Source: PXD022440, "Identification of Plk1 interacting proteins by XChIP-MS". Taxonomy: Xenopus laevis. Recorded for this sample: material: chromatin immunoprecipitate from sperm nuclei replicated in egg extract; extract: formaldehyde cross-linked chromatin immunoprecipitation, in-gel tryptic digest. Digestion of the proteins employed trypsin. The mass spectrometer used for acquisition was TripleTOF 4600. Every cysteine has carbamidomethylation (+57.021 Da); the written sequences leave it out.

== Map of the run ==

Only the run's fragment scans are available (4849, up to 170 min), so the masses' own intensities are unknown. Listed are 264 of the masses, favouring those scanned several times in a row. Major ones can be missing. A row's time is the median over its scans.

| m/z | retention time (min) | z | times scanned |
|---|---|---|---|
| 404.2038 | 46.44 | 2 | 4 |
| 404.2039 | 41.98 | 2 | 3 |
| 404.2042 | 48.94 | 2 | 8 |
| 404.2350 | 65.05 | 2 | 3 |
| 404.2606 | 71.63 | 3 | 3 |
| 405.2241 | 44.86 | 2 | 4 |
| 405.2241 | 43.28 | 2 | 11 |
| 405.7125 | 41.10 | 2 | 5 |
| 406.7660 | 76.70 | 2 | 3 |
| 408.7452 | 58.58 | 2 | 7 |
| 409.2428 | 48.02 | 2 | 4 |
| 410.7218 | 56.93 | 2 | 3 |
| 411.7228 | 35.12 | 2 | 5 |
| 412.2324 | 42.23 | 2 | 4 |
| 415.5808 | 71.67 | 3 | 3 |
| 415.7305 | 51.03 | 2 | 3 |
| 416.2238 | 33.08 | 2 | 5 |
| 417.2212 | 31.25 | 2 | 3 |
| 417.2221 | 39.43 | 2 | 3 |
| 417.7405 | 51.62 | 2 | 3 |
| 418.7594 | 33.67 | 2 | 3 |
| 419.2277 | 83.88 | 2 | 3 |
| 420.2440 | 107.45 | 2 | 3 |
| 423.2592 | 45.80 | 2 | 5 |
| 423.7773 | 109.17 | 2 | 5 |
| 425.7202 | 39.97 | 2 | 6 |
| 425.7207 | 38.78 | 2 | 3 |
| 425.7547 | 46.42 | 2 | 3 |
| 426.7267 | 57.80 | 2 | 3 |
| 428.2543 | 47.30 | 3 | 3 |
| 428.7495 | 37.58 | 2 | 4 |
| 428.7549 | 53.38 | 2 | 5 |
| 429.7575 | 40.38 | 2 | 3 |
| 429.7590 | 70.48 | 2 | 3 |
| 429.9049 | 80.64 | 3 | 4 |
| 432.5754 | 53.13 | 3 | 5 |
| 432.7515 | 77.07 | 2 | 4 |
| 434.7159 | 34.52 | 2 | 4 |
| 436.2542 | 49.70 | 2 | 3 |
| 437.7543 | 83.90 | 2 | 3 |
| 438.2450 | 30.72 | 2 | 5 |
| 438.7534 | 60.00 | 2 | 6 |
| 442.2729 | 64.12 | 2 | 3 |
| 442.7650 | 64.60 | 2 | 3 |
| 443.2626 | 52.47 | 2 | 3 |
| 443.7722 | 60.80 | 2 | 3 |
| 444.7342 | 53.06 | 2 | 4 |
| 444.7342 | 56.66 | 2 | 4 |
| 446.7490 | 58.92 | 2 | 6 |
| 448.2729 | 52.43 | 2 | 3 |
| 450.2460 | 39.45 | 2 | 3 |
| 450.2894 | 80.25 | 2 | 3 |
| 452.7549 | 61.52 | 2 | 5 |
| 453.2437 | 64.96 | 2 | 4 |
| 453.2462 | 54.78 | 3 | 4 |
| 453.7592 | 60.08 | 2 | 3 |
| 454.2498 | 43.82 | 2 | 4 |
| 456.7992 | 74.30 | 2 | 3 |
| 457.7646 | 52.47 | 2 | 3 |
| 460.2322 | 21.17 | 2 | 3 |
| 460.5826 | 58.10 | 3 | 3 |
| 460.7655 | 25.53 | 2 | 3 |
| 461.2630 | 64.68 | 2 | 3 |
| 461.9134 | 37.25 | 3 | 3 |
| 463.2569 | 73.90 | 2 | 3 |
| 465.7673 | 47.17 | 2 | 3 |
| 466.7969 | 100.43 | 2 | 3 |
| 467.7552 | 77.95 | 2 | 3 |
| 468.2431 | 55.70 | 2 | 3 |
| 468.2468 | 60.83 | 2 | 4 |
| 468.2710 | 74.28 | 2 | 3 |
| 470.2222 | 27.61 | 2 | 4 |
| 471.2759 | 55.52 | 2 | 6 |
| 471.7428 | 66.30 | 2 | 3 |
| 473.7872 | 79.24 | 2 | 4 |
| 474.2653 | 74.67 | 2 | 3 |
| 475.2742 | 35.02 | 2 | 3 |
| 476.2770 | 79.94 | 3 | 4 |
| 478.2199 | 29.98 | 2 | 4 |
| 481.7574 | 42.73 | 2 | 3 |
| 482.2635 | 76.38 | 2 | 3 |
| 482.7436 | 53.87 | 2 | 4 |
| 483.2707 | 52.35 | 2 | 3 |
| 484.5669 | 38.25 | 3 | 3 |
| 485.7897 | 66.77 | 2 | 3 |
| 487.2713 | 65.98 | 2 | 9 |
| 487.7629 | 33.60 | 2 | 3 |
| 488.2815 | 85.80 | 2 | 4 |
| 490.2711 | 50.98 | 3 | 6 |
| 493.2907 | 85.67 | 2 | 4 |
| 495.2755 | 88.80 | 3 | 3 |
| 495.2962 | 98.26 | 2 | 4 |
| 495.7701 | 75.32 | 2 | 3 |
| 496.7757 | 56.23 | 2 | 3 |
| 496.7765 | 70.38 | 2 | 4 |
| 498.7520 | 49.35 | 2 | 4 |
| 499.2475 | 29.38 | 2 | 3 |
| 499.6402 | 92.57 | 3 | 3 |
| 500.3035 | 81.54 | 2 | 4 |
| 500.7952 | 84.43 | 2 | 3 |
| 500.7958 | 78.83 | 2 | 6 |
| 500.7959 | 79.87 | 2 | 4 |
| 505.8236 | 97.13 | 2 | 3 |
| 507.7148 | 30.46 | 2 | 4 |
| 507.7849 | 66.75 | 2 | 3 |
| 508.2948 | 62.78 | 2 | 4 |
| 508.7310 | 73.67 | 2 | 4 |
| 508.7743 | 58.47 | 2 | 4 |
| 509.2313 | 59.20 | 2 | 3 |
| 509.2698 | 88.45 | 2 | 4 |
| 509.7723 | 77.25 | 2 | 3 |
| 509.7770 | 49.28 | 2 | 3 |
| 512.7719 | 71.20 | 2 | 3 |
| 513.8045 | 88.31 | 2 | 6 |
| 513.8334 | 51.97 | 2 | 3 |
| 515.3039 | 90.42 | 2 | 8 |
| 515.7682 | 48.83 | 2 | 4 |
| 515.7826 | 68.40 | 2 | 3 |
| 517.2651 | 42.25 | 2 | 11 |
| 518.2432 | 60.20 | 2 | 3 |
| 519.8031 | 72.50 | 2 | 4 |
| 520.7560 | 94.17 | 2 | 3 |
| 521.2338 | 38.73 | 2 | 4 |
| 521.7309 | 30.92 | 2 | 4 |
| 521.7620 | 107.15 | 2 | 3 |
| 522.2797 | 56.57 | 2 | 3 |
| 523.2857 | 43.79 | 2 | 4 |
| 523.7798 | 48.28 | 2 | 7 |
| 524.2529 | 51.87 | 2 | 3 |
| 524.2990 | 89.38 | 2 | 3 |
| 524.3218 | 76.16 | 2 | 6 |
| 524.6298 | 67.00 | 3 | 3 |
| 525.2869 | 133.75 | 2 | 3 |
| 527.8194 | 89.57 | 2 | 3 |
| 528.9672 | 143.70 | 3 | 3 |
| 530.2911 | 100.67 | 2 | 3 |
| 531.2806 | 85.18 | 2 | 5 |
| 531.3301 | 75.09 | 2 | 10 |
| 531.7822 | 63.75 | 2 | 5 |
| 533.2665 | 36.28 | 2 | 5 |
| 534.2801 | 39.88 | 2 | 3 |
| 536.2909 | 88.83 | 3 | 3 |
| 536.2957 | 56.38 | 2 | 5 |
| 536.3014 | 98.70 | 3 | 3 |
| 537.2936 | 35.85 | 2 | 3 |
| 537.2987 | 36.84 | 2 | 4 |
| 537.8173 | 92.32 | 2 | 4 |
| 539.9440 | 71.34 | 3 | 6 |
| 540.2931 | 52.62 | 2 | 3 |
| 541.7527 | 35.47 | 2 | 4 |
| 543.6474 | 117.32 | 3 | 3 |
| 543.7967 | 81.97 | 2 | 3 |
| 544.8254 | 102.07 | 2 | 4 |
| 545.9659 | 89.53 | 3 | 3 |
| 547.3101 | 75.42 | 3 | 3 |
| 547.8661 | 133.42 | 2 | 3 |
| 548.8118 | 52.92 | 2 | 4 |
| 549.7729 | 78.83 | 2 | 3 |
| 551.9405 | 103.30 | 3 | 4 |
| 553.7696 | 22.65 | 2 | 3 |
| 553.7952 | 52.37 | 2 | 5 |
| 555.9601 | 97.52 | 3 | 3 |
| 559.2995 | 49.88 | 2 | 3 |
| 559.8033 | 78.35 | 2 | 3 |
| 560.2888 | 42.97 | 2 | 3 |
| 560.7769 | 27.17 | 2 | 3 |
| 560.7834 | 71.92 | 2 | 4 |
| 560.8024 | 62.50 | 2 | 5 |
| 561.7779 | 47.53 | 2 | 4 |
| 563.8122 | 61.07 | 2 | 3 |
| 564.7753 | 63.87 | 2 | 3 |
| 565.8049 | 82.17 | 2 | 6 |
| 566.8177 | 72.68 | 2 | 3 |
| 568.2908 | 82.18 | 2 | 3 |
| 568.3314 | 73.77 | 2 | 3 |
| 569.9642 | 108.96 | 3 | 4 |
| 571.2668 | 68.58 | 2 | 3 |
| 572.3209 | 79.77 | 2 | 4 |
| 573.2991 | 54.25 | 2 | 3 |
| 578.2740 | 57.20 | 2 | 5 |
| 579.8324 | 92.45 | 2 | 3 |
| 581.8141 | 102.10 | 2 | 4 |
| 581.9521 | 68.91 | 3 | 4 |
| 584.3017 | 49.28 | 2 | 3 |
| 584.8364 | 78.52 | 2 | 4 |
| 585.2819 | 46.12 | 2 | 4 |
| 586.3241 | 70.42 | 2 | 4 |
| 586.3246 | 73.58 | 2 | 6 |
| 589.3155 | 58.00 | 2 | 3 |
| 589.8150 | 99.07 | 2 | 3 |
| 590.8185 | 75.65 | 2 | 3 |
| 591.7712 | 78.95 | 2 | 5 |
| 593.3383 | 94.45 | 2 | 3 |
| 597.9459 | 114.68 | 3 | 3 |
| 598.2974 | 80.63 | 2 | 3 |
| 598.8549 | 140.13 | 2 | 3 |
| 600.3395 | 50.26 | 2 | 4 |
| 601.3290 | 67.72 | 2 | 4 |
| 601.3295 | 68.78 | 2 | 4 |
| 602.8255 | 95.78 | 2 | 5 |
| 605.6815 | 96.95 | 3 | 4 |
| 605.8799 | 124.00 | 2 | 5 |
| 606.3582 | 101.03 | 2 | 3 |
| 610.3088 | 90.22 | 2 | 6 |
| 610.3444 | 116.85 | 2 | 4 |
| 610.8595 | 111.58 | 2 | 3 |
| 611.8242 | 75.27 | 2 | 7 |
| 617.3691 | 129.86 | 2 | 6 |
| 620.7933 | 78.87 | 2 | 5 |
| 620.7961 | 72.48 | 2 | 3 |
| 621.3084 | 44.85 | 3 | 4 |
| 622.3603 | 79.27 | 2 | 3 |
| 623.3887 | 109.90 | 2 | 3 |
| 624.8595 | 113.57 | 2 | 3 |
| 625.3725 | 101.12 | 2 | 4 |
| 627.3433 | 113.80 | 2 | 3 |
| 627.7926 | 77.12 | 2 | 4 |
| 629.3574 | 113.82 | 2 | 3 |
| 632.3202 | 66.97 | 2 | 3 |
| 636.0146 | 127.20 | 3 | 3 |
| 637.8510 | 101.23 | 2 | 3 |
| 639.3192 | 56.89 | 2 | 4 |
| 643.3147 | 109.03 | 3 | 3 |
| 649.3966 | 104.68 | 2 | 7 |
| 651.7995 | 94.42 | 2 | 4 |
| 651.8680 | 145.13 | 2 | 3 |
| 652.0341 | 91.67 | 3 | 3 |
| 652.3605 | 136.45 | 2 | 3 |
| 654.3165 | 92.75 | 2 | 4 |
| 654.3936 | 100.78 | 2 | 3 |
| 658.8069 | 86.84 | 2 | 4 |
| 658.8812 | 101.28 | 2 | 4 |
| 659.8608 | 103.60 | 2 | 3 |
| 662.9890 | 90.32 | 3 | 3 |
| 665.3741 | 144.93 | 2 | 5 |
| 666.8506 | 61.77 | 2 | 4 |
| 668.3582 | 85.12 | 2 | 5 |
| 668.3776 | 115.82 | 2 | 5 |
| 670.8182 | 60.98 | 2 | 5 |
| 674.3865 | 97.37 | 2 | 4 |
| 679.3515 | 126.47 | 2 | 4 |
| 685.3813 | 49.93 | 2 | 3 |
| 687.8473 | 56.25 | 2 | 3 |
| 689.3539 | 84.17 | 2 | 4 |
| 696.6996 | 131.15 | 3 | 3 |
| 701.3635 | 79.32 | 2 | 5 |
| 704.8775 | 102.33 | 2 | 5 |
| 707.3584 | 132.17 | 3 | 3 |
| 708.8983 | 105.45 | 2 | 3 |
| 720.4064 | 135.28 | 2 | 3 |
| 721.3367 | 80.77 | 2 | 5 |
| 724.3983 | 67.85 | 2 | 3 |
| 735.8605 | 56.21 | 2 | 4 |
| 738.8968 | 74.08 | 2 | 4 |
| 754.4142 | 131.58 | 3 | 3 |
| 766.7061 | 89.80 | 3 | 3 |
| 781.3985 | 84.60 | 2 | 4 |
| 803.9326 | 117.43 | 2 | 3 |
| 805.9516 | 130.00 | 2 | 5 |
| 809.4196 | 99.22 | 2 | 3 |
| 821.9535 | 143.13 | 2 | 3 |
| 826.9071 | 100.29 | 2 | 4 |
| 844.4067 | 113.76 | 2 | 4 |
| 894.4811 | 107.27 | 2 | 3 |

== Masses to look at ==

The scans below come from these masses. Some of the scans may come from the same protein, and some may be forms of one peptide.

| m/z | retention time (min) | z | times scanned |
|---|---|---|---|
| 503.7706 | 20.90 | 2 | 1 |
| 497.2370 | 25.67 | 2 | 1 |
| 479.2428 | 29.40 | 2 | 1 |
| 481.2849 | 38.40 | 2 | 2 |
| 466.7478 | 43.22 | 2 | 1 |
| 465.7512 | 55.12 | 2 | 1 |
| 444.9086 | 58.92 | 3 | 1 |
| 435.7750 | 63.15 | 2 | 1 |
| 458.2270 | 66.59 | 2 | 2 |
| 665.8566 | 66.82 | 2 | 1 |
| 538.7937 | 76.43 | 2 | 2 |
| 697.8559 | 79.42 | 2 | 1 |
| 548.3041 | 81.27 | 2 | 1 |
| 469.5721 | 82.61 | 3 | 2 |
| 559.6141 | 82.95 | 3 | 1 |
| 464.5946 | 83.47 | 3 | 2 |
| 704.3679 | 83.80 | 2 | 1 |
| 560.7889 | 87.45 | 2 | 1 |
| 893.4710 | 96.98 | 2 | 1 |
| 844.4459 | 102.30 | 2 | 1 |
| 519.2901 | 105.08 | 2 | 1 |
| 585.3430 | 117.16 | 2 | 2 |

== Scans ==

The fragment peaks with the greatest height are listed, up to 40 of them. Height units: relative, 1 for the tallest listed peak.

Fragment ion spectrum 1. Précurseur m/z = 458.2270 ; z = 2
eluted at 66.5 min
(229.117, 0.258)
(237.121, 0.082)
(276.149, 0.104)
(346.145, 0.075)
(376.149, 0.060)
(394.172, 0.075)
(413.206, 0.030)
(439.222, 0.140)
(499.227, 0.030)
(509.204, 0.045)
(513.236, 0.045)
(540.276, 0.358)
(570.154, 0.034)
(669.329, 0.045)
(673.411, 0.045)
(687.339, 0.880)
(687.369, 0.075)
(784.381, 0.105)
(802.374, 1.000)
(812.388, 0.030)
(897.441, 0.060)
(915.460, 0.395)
Sequence: LDFTYEK
Match probability: 0.99
Also possible: -
Fragment assignments:
b2+: 229.117
y3+: 439.222
y4+: 540.276
y5-H2O+: 669.329
y5+: 687.339
y6+: 802.374
precursor+: 915.460

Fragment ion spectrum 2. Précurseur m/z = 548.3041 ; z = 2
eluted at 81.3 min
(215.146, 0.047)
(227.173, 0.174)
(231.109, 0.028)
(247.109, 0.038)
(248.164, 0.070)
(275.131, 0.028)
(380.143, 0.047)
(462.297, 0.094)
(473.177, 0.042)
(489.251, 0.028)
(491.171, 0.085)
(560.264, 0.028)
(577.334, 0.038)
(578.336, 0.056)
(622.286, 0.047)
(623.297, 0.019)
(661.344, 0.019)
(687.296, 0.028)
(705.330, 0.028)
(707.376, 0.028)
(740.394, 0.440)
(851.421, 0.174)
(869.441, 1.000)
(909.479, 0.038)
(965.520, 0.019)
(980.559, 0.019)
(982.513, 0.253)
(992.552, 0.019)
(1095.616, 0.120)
Sequence: LLEYDTLTK
Match probability: 0.99
Also possible: -
Fragment assignments:
b2+: 227.173
y2+: 248.164
y4+: 462.297
y5+: 577.334
y6+: 740.394
y7-H2O+: 851.421
y7+: 869.441
y8+: 982.513

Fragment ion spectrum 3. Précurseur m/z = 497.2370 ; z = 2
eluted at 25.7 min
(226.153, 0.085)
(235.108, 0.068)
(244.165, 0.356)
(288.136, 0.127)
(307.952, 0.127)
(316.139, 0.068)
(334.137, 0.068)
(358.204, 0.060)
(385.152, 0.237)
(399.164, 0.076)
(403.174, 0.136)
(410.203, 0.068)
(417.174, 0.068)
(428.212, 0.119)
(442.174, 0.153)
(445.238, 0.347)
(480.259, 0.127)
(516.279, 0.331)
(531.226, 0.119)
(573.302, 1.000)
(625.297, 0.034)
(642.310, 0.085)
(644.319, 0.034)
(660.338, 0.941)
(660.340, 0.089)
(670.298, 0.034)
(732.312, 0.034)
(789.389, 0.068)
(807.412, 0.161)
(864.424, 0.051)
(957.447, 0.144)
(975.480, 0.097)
Sequence: EGFSGASNPK
Match probability: 0.99
Also possible: -
Fragment assignments:
y2-H2O+: 226.153
int FS: 235.108
y2+: 244.165
b3+: 334.137
y3+: 358.204
y4-NH3+: 428.212
y4+: 445.238
y5+: 516.279
b6-H2O+: 531.226
y6+: 573.302
y7-H2O+: 642.310
y7+: 660.338
y8-H2O+: 789.389
y8+: 807.412
y9+: 864.424

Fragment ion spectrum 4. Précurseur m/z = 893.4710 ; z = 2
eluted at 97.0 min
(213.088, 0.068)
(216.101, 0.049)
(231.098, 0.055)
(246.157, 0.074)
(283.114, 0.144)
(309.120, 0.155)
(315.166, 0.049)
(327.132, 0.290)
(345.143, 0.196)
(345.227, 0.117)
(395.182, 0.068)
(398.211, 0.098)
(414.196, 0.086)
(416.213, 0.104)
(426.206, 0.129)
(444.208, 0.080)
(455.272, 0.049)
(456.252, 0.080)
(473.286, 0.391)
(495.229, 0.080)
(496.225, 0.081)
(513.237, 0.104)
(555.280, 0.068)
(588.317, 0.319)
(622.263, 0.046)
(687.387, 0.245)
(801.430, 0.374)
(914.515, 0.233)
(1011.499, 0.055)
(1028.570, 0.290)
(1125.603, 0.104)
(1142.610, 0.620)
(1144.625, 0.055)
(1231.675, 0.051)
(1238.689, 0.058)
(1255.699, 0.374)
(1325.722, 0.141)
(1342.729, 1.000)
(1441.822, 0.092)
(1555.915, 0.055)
Sequence: ETNVSLNNLNVDQVAR
Match probability: 0.99
Also possible: -
Fragment assignments:
b2-H2O+: 213.088
int TN: 216.101
b2+: 231.098
y2+: 246.157
b3-H2O+: 327.132
b3+: 345.143
y3+: 345.227
b4-H2O+: 426.206
b4+: 444.208
y4-NH3+: 456.252
y4+: 473.286
b5-H2O+: 513.237
y5+: 588.317
y6+: 687.387
y7+: 801.430
y8+: 914.515
y9+: 1028.570
y10+: 1142.610
y11+: 1255.699
y12+: 1342.729

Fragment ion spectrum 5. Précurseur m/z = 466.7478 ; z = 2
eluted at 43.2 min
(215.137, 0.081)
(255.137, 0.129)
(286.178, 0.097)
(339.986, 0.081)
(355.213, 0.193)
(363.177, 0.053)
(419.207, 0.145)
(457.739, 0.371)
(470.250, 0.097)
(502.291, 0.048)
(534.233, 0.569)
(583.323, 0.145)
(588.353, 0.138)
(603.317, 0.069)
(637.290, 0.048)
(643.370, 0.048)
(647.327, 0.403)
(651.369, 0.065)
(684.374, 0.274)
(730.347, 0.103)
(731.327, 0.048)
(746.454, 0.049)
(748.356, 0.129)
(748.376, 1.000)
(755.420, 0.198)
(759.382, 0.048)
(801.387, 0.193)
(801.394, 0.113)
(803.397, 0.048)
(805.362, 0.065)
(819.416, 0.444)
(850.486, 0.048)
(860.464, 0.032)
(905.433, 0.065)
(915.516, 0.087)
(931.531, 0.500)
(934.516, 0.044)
Sequence: IATLDM(+15.99)PR
Match probability: 0.99
Also possible: -
Fragment assignments:
b3+: 286.178
y3+: 419.207
precursor-H2O++: 457.739
y4+: 534.233
y5-CH4SO+: 583.323
y5+: 647.327
y6-CH4SO+: 684.374
y6-H2O+: 730.347
y6-NH3+: 731.327
y6+: 748.356
y7-H2O+: 801.394
y7+: 819.416

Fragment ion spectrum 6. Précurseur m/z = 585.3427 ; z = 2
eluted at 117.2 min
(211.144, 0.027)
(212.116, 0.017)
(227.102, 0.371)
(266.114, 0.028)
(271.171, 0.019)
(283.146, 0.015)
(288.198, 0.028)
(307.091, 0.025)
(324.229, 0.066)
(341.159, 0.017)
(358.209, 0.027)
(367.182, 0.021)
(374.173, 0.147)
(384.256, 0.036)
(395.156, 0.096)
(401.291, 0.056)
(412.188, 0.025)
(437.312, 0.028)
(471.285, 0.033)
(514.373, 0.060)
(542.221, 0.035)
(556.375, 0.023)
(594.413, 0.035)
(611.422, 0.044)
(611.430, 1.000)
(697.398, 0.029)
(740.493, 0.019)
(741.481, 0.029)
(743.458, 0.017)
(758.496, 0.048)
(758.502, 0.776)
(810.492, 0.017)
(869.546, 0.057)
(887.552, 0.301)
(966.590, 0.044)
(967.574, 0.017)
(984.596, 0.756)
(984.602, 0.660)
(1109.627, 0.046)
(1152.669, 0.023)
Sequence: ANPEFPILIR
Match probability: 0.99
Also possible: -
Fragment assignments:
b3-NH3+: 266.114
y2-NH3+: 271.171
b3+: 283.146
y2+: 288.198
int PIL: 324.229
int PEF: 374.173
y3-NH3+: 384.256
b4-NH3+: 395.156
y3+: 401.291
b4+: 412.188
int PILI: 437.312
y4+: 514.373
b5-NH3+: 542.221
y5-NH3+: 594.413
y5+: 611.422
int PEFPIL: 697.398
y6-NH3+: 741.481
y6+: 758.496
y7-H2O+: 869.546
y7+: 887.552
y8-H2O+: 966.590
y8-NH3+: 967.574
y8+: 984.596

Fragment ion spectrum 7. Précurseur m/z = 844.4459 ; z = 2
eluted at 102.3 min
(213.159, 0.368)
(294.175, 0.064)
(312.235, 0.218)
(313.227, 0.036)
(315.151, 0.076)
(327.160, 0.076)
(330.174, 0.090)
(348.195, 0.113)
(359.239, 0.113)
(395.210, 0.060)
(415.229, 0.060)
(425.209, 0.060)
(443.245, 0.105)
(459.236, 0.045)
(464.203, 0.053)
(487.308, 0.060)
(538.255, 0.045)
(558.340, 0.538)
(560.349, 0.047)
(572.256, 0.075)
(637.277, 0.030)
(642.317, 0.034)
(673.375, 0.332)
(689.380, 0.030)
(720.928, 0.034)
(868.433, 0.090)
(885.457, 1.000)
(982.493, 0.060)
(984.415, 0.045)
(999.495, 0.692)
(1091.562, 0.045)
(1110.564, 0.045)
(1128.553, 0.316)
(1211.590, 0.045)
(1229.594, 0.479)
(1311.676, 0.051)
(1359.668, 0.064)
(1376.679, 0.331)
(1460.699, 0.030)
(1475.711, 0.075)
Sequence: VLVFTENPDDAQIAR
Match probability: 0.99
Also possible: -
Fragment assignments:
b2+: 213.159
b3+: 312.235
int VFT: 348.195
y3+: 359.239
y4+: 487.308
y5+: 558.340
b5+: 560.349
y6+: 673.375
b6+: 689.380
y8-NH3+: 868.433
y8+: 885.457
y9+: 999.495
y10+: 1128.553
y11-H2O+: 1211.590
y11+: 1229.594
y12+: 1376.679
y13+: 1475.711

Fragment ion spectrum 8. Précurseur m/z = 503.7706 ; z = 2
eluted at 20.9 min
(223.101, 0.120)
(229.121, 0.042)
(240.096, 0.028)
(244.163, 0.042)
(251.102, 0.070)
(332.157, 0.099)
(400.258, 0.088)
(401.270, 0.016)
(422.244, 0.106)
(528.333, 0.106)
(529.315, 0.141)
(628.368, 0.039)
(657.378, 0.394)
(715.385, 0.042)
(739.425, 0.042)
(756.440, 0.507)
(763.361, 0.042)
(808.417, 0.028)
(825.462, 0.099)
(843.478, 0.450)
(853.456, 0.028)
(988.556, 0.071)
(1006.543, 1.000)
Sequence: YSVEQRPK
Match probability: 0.99
Also possible: -
Fragment assignments:
int VE: 229.121
y2+: 244.163
b2+: 251.102
b3-H2O+: 332.157
y7++: 422.244
y4+: 528.333
y5+: 657.378
y6-NH3+: 739.425
y6+: 756.440
b6+: 763.361
y7-H2O+: 825.462
y7+: 843.478
precursor+: 1006.543

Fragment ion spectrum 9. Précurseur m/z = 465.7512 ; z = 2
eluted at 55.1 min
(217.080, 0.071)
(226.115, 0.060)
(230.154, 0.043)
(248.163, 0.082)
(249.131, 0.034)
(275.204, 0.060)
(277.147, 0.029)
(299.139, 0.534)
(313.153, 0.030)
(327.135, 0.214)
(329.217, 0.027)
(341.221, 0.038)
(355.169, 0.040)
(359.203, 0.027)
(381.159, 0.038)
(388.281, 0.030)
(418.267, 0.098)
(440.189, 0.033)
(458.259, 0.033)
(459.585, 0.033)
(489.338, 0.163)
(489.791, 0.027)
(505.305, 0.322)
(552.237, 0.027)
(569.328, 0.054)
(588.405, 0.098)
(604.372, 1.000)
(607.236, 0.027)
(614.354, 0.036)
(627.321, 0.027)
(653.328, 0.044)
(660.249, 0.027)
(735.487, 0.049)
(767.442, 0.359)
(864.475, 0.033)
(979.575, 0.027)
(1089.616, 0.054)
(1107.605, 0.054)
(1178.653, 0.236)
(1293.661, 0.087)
Sequence: YYVSGLTK
Match probability: 0.99
Also possible: -
Fragment assignments:
y2-H2O+: 230.154
y2+: 248.163
a2+: 299.139
b2+: 327.135
y4+: 418.267
y5+: 505.305
b5-H2O+: 552.237
y6+: 604.372
y7+: 767.442

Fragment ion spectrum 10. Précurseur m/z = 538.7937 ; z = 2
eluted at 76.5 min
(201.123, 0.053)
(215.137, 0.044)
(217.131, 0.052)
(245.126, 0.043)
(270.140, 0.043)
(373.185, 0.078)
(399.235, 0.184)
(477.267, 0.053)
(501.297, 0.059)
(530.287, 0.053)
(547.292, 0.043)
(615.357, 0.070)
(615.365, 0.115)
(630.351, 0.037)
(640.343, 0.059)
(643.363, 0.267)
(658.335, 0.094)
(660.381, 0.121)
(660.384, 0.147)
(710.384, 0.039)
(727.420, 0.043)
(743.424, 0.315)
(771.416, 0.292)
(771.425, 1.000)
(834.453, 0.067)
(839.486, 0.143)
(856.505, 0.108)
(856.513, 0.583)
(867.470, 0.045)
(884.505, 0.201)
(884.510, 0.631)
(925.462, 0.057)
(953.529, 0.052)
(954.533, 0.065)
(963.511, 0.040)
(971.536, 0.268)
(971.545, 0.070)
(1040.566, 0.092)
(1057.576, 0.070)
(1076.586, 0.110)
Sequence: LERPFQLSS
Match probability: 0.99
Also possible: -
Fragment assignments:
a2+: 215.137
b3+: 399.235
b8-H2O++: 477.267
precursor-NH3++: 530.287
a5+: 615.365
b5+: 643.363
a6+: 743.424
b6+: 771.416
y7+: 834.453
a7+: 856.513
b7-NH3+: 867.470
b7+: 884.505
b8-H2O+: 953.529
y8+: 963.511
b8+: 971.536
precursor+: 1076.586

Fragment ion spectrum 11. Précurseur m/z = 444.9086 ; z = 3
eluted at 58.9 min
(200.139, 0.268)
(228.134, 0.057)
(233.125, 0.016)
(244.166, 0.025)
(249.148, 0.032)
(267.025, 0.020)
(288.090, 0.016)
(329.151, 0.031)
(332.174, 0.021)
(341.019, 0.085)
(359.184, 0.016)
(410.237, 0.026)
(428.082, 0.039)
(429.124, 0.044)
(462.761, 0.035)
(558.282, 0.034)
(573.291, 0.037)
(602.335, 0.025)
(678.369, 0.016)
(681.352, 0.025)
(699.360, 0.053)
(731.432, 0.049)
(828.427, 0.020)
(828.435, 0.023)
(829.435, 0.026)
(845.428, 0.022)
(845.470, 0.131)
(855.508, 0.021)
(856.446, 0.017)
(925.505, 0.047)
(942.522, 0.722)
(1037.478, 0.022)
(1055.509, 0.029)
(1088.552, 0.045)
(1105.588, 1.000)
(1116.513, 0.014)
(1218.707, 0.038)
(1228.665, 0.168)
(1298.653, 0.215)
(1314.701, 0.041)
Sequence: NIYPNFRPSPK
Match probability: 0.99
Also possible: -
Fragment assignments:
a2+: 200.139
b2+: 228.134
y2+: 244.166
y4-H2O+: 410.237
y8-H2O++: 462.761
int PNFRPS: 699.360
y6+: 731.432
y7-NH3+: 828.435
y7+: 845.470
y8-NH3+: 925.505
y8+: 942.522
y9-NH3+: 1088.552
y9+: 1105.588

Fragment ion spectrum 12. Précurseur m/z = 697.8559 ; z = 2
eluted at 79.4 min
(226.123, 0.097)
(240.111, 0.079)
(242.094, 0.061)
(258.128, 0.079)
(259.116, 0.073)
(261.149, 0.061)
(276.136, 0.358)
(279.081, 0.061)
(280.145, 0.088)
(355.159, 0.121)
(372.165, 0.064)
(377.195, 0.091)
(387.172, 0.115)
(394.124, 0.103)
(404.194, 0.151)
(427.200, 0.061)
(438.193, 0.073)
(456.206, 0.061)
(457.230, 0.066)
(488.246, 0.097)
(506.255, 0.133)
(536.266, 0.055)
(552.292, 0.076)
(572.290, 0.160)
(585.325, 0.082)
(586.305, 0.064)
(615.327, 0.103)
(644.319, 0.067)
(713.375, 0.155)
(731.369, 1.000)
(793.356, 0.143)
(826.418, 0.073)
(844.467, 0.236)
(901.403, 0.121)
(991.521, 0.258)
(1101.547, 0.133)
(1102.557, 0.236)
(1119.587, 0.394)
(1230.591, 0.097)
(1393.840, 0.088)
Sequence: FQQFLPQETEK
Match probability: 0.90
Also possible: -
Fragment assignments:
int PQ: 226.123
b2-H2O+: 258.128
b2-NH3+: 259.116
b2+: 276.136
b3-NH3+: 387.172
b3+: 404.194
y4-H2O+: 488.246
y4+: 506.255
y10-H2O++: 615.327
y6+: 731.369
y7+: 844.467
y8+: 991.521
b9-H2O+: 1101.547
y9-NH3+: 1102.557
y9+: 1119.587
b10-H2O+: 1230.591

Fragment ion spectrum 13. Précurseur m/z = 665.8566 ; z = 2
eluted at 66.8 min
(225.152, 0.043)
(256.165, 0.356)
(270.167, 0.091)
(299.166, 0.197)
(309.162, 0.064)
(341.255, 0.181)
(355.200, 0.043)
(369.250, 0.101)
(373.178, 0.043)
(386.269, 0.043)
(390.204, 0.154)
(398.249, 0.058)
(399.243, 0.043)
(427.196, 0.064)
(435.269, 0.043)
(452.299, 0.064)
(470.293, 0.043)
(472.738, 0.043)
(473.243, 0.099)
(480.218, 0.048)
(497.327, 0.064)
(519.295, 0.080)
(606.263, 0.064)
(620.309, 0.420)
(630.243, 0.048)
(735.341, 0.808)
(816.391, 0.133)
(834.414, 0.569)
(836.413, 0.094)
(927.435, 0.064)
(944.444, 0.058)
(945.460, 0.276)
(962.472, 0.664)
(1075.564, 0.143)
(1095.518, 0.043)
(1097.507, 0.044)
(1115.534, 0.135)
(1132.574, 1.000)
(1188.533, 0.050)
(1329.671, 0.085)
Sequence: VVGIQVDTEGTGR
Match probability: 0.99
Also possible: -
Fragment assignments:
b3+: 256.165
b4+: 369.250
y4-NH3+: 373.178
y4+: 390.204
y9-H2O++: 472.738
y6+: 620.309
y7+: 735.341
y8-H2O+: 816.391
y8+: 834.414
y9-H2O+: 944.444
y9+: 962.472
y10+: 1075.564
y11-NH3+: 1115.534
y11+: 1132.574

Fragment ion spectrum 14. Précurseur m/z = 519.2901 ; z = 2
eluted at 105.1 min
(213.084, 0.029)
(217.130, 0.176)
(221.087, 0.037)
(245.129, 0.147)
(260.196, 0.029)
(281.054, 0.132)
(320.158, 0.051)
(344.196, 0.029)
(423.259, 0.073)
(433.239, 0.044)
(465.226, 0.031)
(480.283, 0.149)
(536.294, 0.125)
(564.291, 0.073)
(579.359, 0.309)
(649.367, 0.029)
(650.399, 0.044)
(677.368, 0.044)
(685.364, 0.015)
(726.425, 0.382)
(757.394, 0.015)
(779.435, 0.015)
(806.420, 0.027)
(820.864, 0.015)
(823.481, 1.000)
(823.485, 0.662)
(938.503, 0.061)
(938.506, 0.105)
Sequence: VDPFVGYLK
Match probability: 0.99
Also possible: -
Fragment assignments:
int PF: 245.129
y2+: 260.196
int PFV: 344.196
y3+: 423.259
y4+: 480.283
y5+: 579.359
int PFVGYL: 677.368
y6+: 726.425
y7+: 823.481
y8+: 938.503

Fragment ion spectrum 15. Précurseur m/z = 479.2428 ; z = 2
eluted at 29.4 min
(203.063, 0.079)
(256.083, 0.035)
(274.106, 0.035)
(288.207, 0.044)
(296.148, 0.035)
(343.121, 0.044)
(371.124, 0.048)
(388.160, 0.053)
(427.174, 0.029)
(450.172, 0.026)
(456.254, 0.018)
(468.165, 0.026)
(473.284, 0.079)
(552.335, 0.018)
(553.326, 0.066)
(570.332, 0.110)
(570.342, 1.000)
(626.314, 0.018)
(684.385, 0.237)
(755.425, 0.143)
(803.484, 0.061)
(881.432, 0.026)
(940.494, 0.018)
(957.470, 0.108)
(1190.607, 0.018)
Sequence: SDANPANIR
Match probability: 0.99
Also possible: -
Fragment assignments:
b2+: 203.063
b3+: 274.106
y2+: 288.207
b4-NH3+: 371.124
y4-NH3+: 456.254
b5-NH3+: 468.165
y4+: 473.284
y5+: 570.332
y6+: 684.385
y7+: 755.425

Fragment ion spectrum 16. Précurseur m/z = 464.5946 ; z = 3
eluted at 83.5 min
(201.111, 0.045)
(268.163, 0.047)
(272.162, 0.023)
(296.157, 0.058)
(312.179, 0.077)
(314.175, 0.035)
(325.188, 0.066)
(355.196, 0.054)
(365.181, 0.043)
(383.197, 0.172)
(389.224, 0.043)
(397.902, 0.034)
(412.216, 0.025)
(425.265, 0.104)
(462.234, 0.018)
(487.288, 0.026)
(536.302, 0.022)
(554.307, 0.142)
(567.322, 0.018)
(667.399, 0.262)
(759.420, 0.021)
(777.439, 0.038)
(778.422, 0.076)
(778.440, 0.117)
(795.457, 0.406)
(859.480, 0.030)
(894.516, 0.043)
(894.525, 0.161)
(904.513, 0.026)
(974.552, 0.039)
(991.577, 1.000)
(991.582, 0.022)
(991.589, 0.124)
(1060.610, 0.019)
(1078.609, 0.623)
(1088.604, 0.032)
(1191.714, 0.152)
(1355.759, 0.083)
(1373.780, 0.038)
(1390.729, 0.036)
Sequence: EALSPVQLELHR
Match probability: 0.99
Also possible: -
Fragment assignments:
int ALS: 272.162
b3-H2O+: 296.157
y2+: 312.179
b3+: 314.175
y5-H2O++: 325.188
b4-H2O+: 383.197
y6-H2O++: 389.224
y10+++: 397.902
y3+: 425.265
y8-H2O++: 487.288
y4-H2O+: 536.302
y4+: 554.307
int PVQLE: 567.322
y5+: 667.399
y6-H2O+: 777.439
y6-NH3+: 778.422
y6+: 795.457
y7+: 894.516
y8-NH3+: 974.552
y8+: 991.577
y9-H2O+: 1060.610
y9+: 1078.609
y10+: 1191.714

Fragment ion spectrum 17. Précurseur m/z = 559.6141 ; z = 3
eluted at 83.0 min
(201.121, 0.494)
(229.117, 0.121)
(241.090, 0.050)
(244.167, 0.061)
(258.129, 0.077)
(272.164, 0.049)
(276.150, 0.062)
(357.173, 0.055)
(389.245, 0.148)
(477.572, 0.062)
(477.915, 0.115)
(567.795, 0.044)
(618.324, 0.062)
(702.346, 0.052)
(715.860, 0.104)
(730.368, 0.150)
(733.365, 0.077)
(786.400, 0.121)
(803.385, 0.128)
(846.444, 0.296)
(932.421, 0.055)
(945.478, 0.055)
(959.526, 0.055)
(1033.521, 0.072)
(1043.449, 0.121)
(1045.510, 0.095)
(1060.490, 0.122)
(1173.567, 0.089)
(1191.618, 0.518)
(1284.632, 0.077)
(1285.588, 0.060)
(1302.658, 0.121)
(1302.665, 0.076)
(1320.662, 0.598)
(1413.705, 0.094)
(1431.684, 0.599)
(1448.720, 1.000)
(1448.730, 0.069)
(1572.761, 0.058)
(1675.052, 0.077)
Sequence: DLQEGTFRPEDLEK
Match probability: 0.99
Also possible: -
Fragment assignments:
a2+: 201.121
b2+: 229.117
y2+: 276.150
b3+: 357.173
y3+: 389.245
y9++: 567.795
y12-H2O++: 715.860
y6+: 730.368
y8+: 1033.521
b10+: 1173.567
y10+: 1191.618
y11-H2O+: 1302.658
y11+: 1320.662
y12-NH3+: 1431.684
y12+: 1448.720

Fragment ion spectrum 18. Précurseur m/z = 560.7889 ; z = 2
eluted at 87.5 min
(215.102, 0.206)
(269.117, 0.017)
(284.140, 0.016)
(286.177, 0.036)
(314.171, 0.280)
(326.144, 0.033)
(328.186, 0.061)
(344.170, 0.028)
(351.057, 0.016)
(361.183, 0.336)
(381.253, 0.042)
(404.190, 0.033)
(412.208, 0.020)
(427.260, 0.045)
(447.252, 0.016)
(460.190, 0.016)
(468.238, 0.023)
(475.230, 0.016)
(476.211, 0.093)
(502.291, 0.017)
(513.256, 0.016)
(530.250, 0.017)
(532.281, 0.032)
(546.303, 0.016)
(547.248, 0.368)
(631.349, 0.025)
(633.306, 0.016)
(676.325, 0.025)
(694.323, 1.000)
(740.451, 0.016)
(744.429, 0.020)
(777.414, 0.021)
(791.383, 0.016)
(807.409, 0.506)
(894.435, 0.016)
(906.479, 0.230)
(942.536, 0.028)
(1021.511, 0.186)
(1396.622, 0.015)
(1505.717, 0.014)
Sequence: VDVLFADGER
Match probability: 0.99
Also possible: -
Fragment assignments:
b2+: 215.102
a3+: 286.177
b3+: 314.171
int DVL: 328.186
y3+: 361.183
b4+: 427.260
y4+: 476.211
y5+: 547.248
y6+: 694.323
y7+: 807.409
y8+: 906.479
y9+: 1021.511

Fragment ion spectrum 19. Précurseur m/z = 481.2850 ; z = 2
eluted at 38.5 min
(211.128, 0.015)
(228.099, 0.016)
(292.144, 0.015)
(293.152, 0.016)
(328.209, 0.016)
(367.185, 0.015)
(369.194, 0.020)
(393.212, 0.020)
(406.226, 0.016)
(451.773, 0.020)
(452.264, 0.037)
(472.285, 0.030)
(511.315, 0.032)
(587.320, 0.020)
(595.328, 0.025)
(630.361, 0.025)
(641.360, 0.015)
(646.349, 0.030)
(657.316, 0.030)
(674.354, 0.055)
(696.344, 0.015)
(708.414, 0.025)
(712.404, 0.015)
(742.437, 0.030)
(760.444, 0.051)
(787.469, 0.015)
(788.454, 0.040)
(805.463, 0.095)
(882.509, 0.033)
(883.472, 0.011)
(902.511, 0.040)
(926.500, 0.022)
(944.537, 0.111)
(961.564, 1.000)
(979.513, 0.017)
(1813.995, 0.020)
Sequence: RPLSGYLR
Match probability: 0.90
Also possible: -
Fragment assignments:
precursor-H2O++: 472.285
y5+: 595.328
b6+: 674.354
y6+: 708.414
y7+: 805.463
precursor+: 961.564

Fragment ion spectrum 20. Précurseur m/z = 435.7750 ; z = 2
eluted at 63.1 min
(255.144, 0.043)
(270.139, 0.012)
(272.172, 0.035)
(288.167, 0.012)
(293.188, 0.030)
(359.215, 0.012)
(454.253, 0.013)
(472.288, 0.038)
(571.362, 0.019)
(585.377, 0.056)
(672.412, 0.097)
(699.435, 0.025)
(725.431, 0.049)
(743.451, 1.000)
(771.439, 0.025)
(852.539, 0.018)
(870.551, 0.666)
Sequence: ALTIVTPR
Match probability: 0.90
Also possible: -
Fragment assignments:
y2-NH3+: 255.144
y2+: 272.172
y5++: 293.188
y4+: 472.288
y5+: 585.377

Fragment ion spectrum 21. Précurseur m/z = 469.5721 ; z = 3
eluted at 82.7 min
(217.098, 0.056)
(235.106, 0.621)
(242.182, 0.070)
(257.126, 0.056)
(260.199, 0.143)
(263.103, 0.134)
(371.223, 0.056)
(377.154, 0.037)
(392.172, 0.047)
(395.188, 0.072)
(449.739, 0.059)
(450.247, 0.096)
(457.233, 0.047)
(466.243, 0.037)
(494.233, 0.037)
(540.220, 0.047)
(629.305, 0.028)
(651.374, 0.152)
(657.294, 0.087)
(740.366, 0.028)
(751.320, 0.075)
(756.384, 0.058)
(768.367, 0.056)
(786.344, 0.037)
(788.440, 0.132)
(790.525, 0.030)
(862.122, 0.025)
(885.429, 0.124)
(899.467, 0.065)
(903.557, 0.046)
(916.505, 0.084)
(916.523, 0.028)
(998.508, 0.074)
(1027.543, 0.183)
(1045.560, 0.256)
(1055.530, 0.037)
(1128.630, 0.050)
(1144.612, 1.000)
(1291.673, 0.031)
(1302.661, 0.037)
Sequence: DFVEQHYVELK
Match probability: 0.99
Also possible: -
Fragment assignments:
a2+: 235.106
y2+: 260.199
b2+: 263.103
y3-H2O+: 371.223
y7-H2O++: 449.739
y7-NH3++: 450.247
y5+: 651.374
y6+: 788.440
y7-NH3+: 899.467
y7+: 916.505
y8-H2O+: 1027.543
y8+: 1045.560
y9+: 1144.612
y10+: 1291.673

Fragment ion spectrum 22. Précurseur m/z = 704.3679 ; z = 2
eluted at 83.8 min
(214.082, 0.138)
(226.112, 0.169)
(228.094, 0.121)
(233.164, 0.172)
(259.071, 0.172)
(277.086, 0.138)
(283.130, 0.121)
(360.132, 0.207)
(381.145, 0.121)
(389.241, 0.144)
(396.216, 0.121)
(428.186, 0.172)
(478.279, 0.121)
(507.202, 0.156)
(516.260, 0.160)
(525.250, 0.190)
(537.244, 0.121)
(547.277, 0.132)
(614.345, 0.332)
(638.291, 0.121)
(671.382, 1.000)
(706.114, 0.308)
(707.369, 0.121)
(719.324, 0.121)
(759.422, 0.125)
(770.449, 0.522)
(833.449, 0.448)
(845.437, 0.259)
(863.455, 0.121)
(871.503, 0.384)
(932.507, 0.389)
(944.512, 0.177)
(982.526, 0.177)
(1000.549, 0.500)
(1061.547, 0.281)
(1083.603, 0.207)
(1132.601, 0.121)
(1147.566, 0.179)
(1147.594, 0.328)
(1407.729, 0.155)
Sequence: LFM(+15.99)ETVGPQIEK
Match probability: 0.99
Also possible: -
Fragment assignments:
a2+: 233.164
int M(+15.99)E: 277.086
y3+: 389.241
b4+: 537.244
y5+: 614.345
b5+: 638.291
y6+: 671.382
y7+: 770.449
y8+: 871.503
y9-H2O+: 982.526
y9+: 1000.549
b10+: 1132.601
y10+: 1147.566
precursor+: 1407.729

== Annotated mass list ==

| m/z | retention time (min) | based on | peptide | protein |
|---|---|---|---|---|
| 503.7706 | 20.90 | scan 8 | YSVEQRPK | tfam.L |
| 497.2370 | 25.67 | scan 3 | EGFSGASNPK | tfam.L |
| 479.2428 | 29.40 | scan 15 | SDANPANIR | mcm5-a (or a close relative) |
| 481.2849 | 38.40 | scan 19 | RPLSGYLR | tfam.L |
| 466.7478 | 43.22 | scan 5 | IATLDM(+15.99)PR | mrpl1.S |
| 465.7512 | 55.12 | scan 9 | YYVSGLTK | apmap.L |
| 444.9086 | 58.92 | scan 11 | NIYPNFRPSPK | ndufb4.L |
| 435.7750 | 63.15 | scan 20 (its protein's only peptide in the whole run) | ALTIVTPR | afg2a.L (rests on one peptide) |
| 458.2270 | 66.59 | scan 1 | LDFTYEK | mrpl1.S |
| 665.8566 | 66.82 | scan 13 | VVGIQVDTEGTGR | mcm5-a (or a close relative) |
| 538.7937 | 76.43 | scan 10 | LERPFQLSS | ndufb4.L |
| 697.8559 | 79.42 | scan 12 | FQQFLPQETEK | a variant or close relative of mrpl1.S |
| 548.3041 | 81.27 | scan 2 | LLEYDTLTK | apmap.L |
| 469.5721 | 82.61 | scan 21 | DFVEQHYVELK | ndufa2.L |
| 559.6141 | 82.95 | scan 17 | DLQEGTFRPEDLEK | mrpl41-a |
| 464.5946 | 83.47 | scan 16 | EALSPVQLELHR | tfam.L |
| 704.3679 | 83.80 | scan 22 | LFM(+15.99)ETVGPQIEK | mrpl41-a (or a close relative) |
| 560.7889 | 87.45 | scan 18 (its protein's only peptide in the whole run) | VDVLFADGER | mrpl53.L (rests on one peptide) |
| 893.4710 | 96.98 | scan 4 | ETNVSLNNLNVDQVAR | ndufa2.L |
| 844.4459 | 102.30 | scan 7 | VLVFTENPDDAQIAR | a variant or close relative of mrpl1.S |
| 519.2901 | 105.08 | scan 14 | VDPFVGYLK | mrpl1.S |
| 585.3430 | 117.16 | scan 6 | ANPEFPILIR | ndufa2.L |

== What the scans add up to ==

- Scans 1, 5, 7, 12 and 14: 5 peptides of Large ribosomal subunit protein uL1m (mrpl1.S, Q6DE41) or of its close relatives.
- Scans 2 and 9: 2 peptides of Adipocyte plasma membrane-associated protein (apmap.L, A0A1L8G7U4). These scans cover residues 240-248 and 285-292 of its 417 residues.
- Scans 3, 8, 16 and 19: 4 peptides of Transcription factor A, mitochondrial (tfam.L, Q91634). These scans cover residues 83-98, 150-161 and 296-305 of its 309 residues.
- Scans 4, 6 and 21: 3 peptides of NADH dehydrogenase [ubiquinone] 1 alpha subcomplex subunit 2 (ndufa2.L, A0A1L8GWZ4). These scans cover residues 36-46, 48-57 and 75-90 of its 100 residues.
- Scans 10 and 11: 2 peptides of NADH dehydrogenase [ubiquinone] 1 beta subcomplex subunit 4 (ndufb4.L, Q3KQ78). These scans cover residues 74-84 and 120-128 of its 128 residues.
- Scans 13 and 15: 2 peptides of DNA replication licensing factor mcm5-A (mcm5-a, P55862). These scans cover residues 131-139 and 297-309 of its 735 residues. Each could also come from a close relative.
- Scans 17 and 22: 2 peptides of Large ribosomal subunit protein mL41A (mrpl41-a, Q6DJI4). These scans cover residues 89-114 of its 135 residues. 1 of the peptides could also come from a close relative.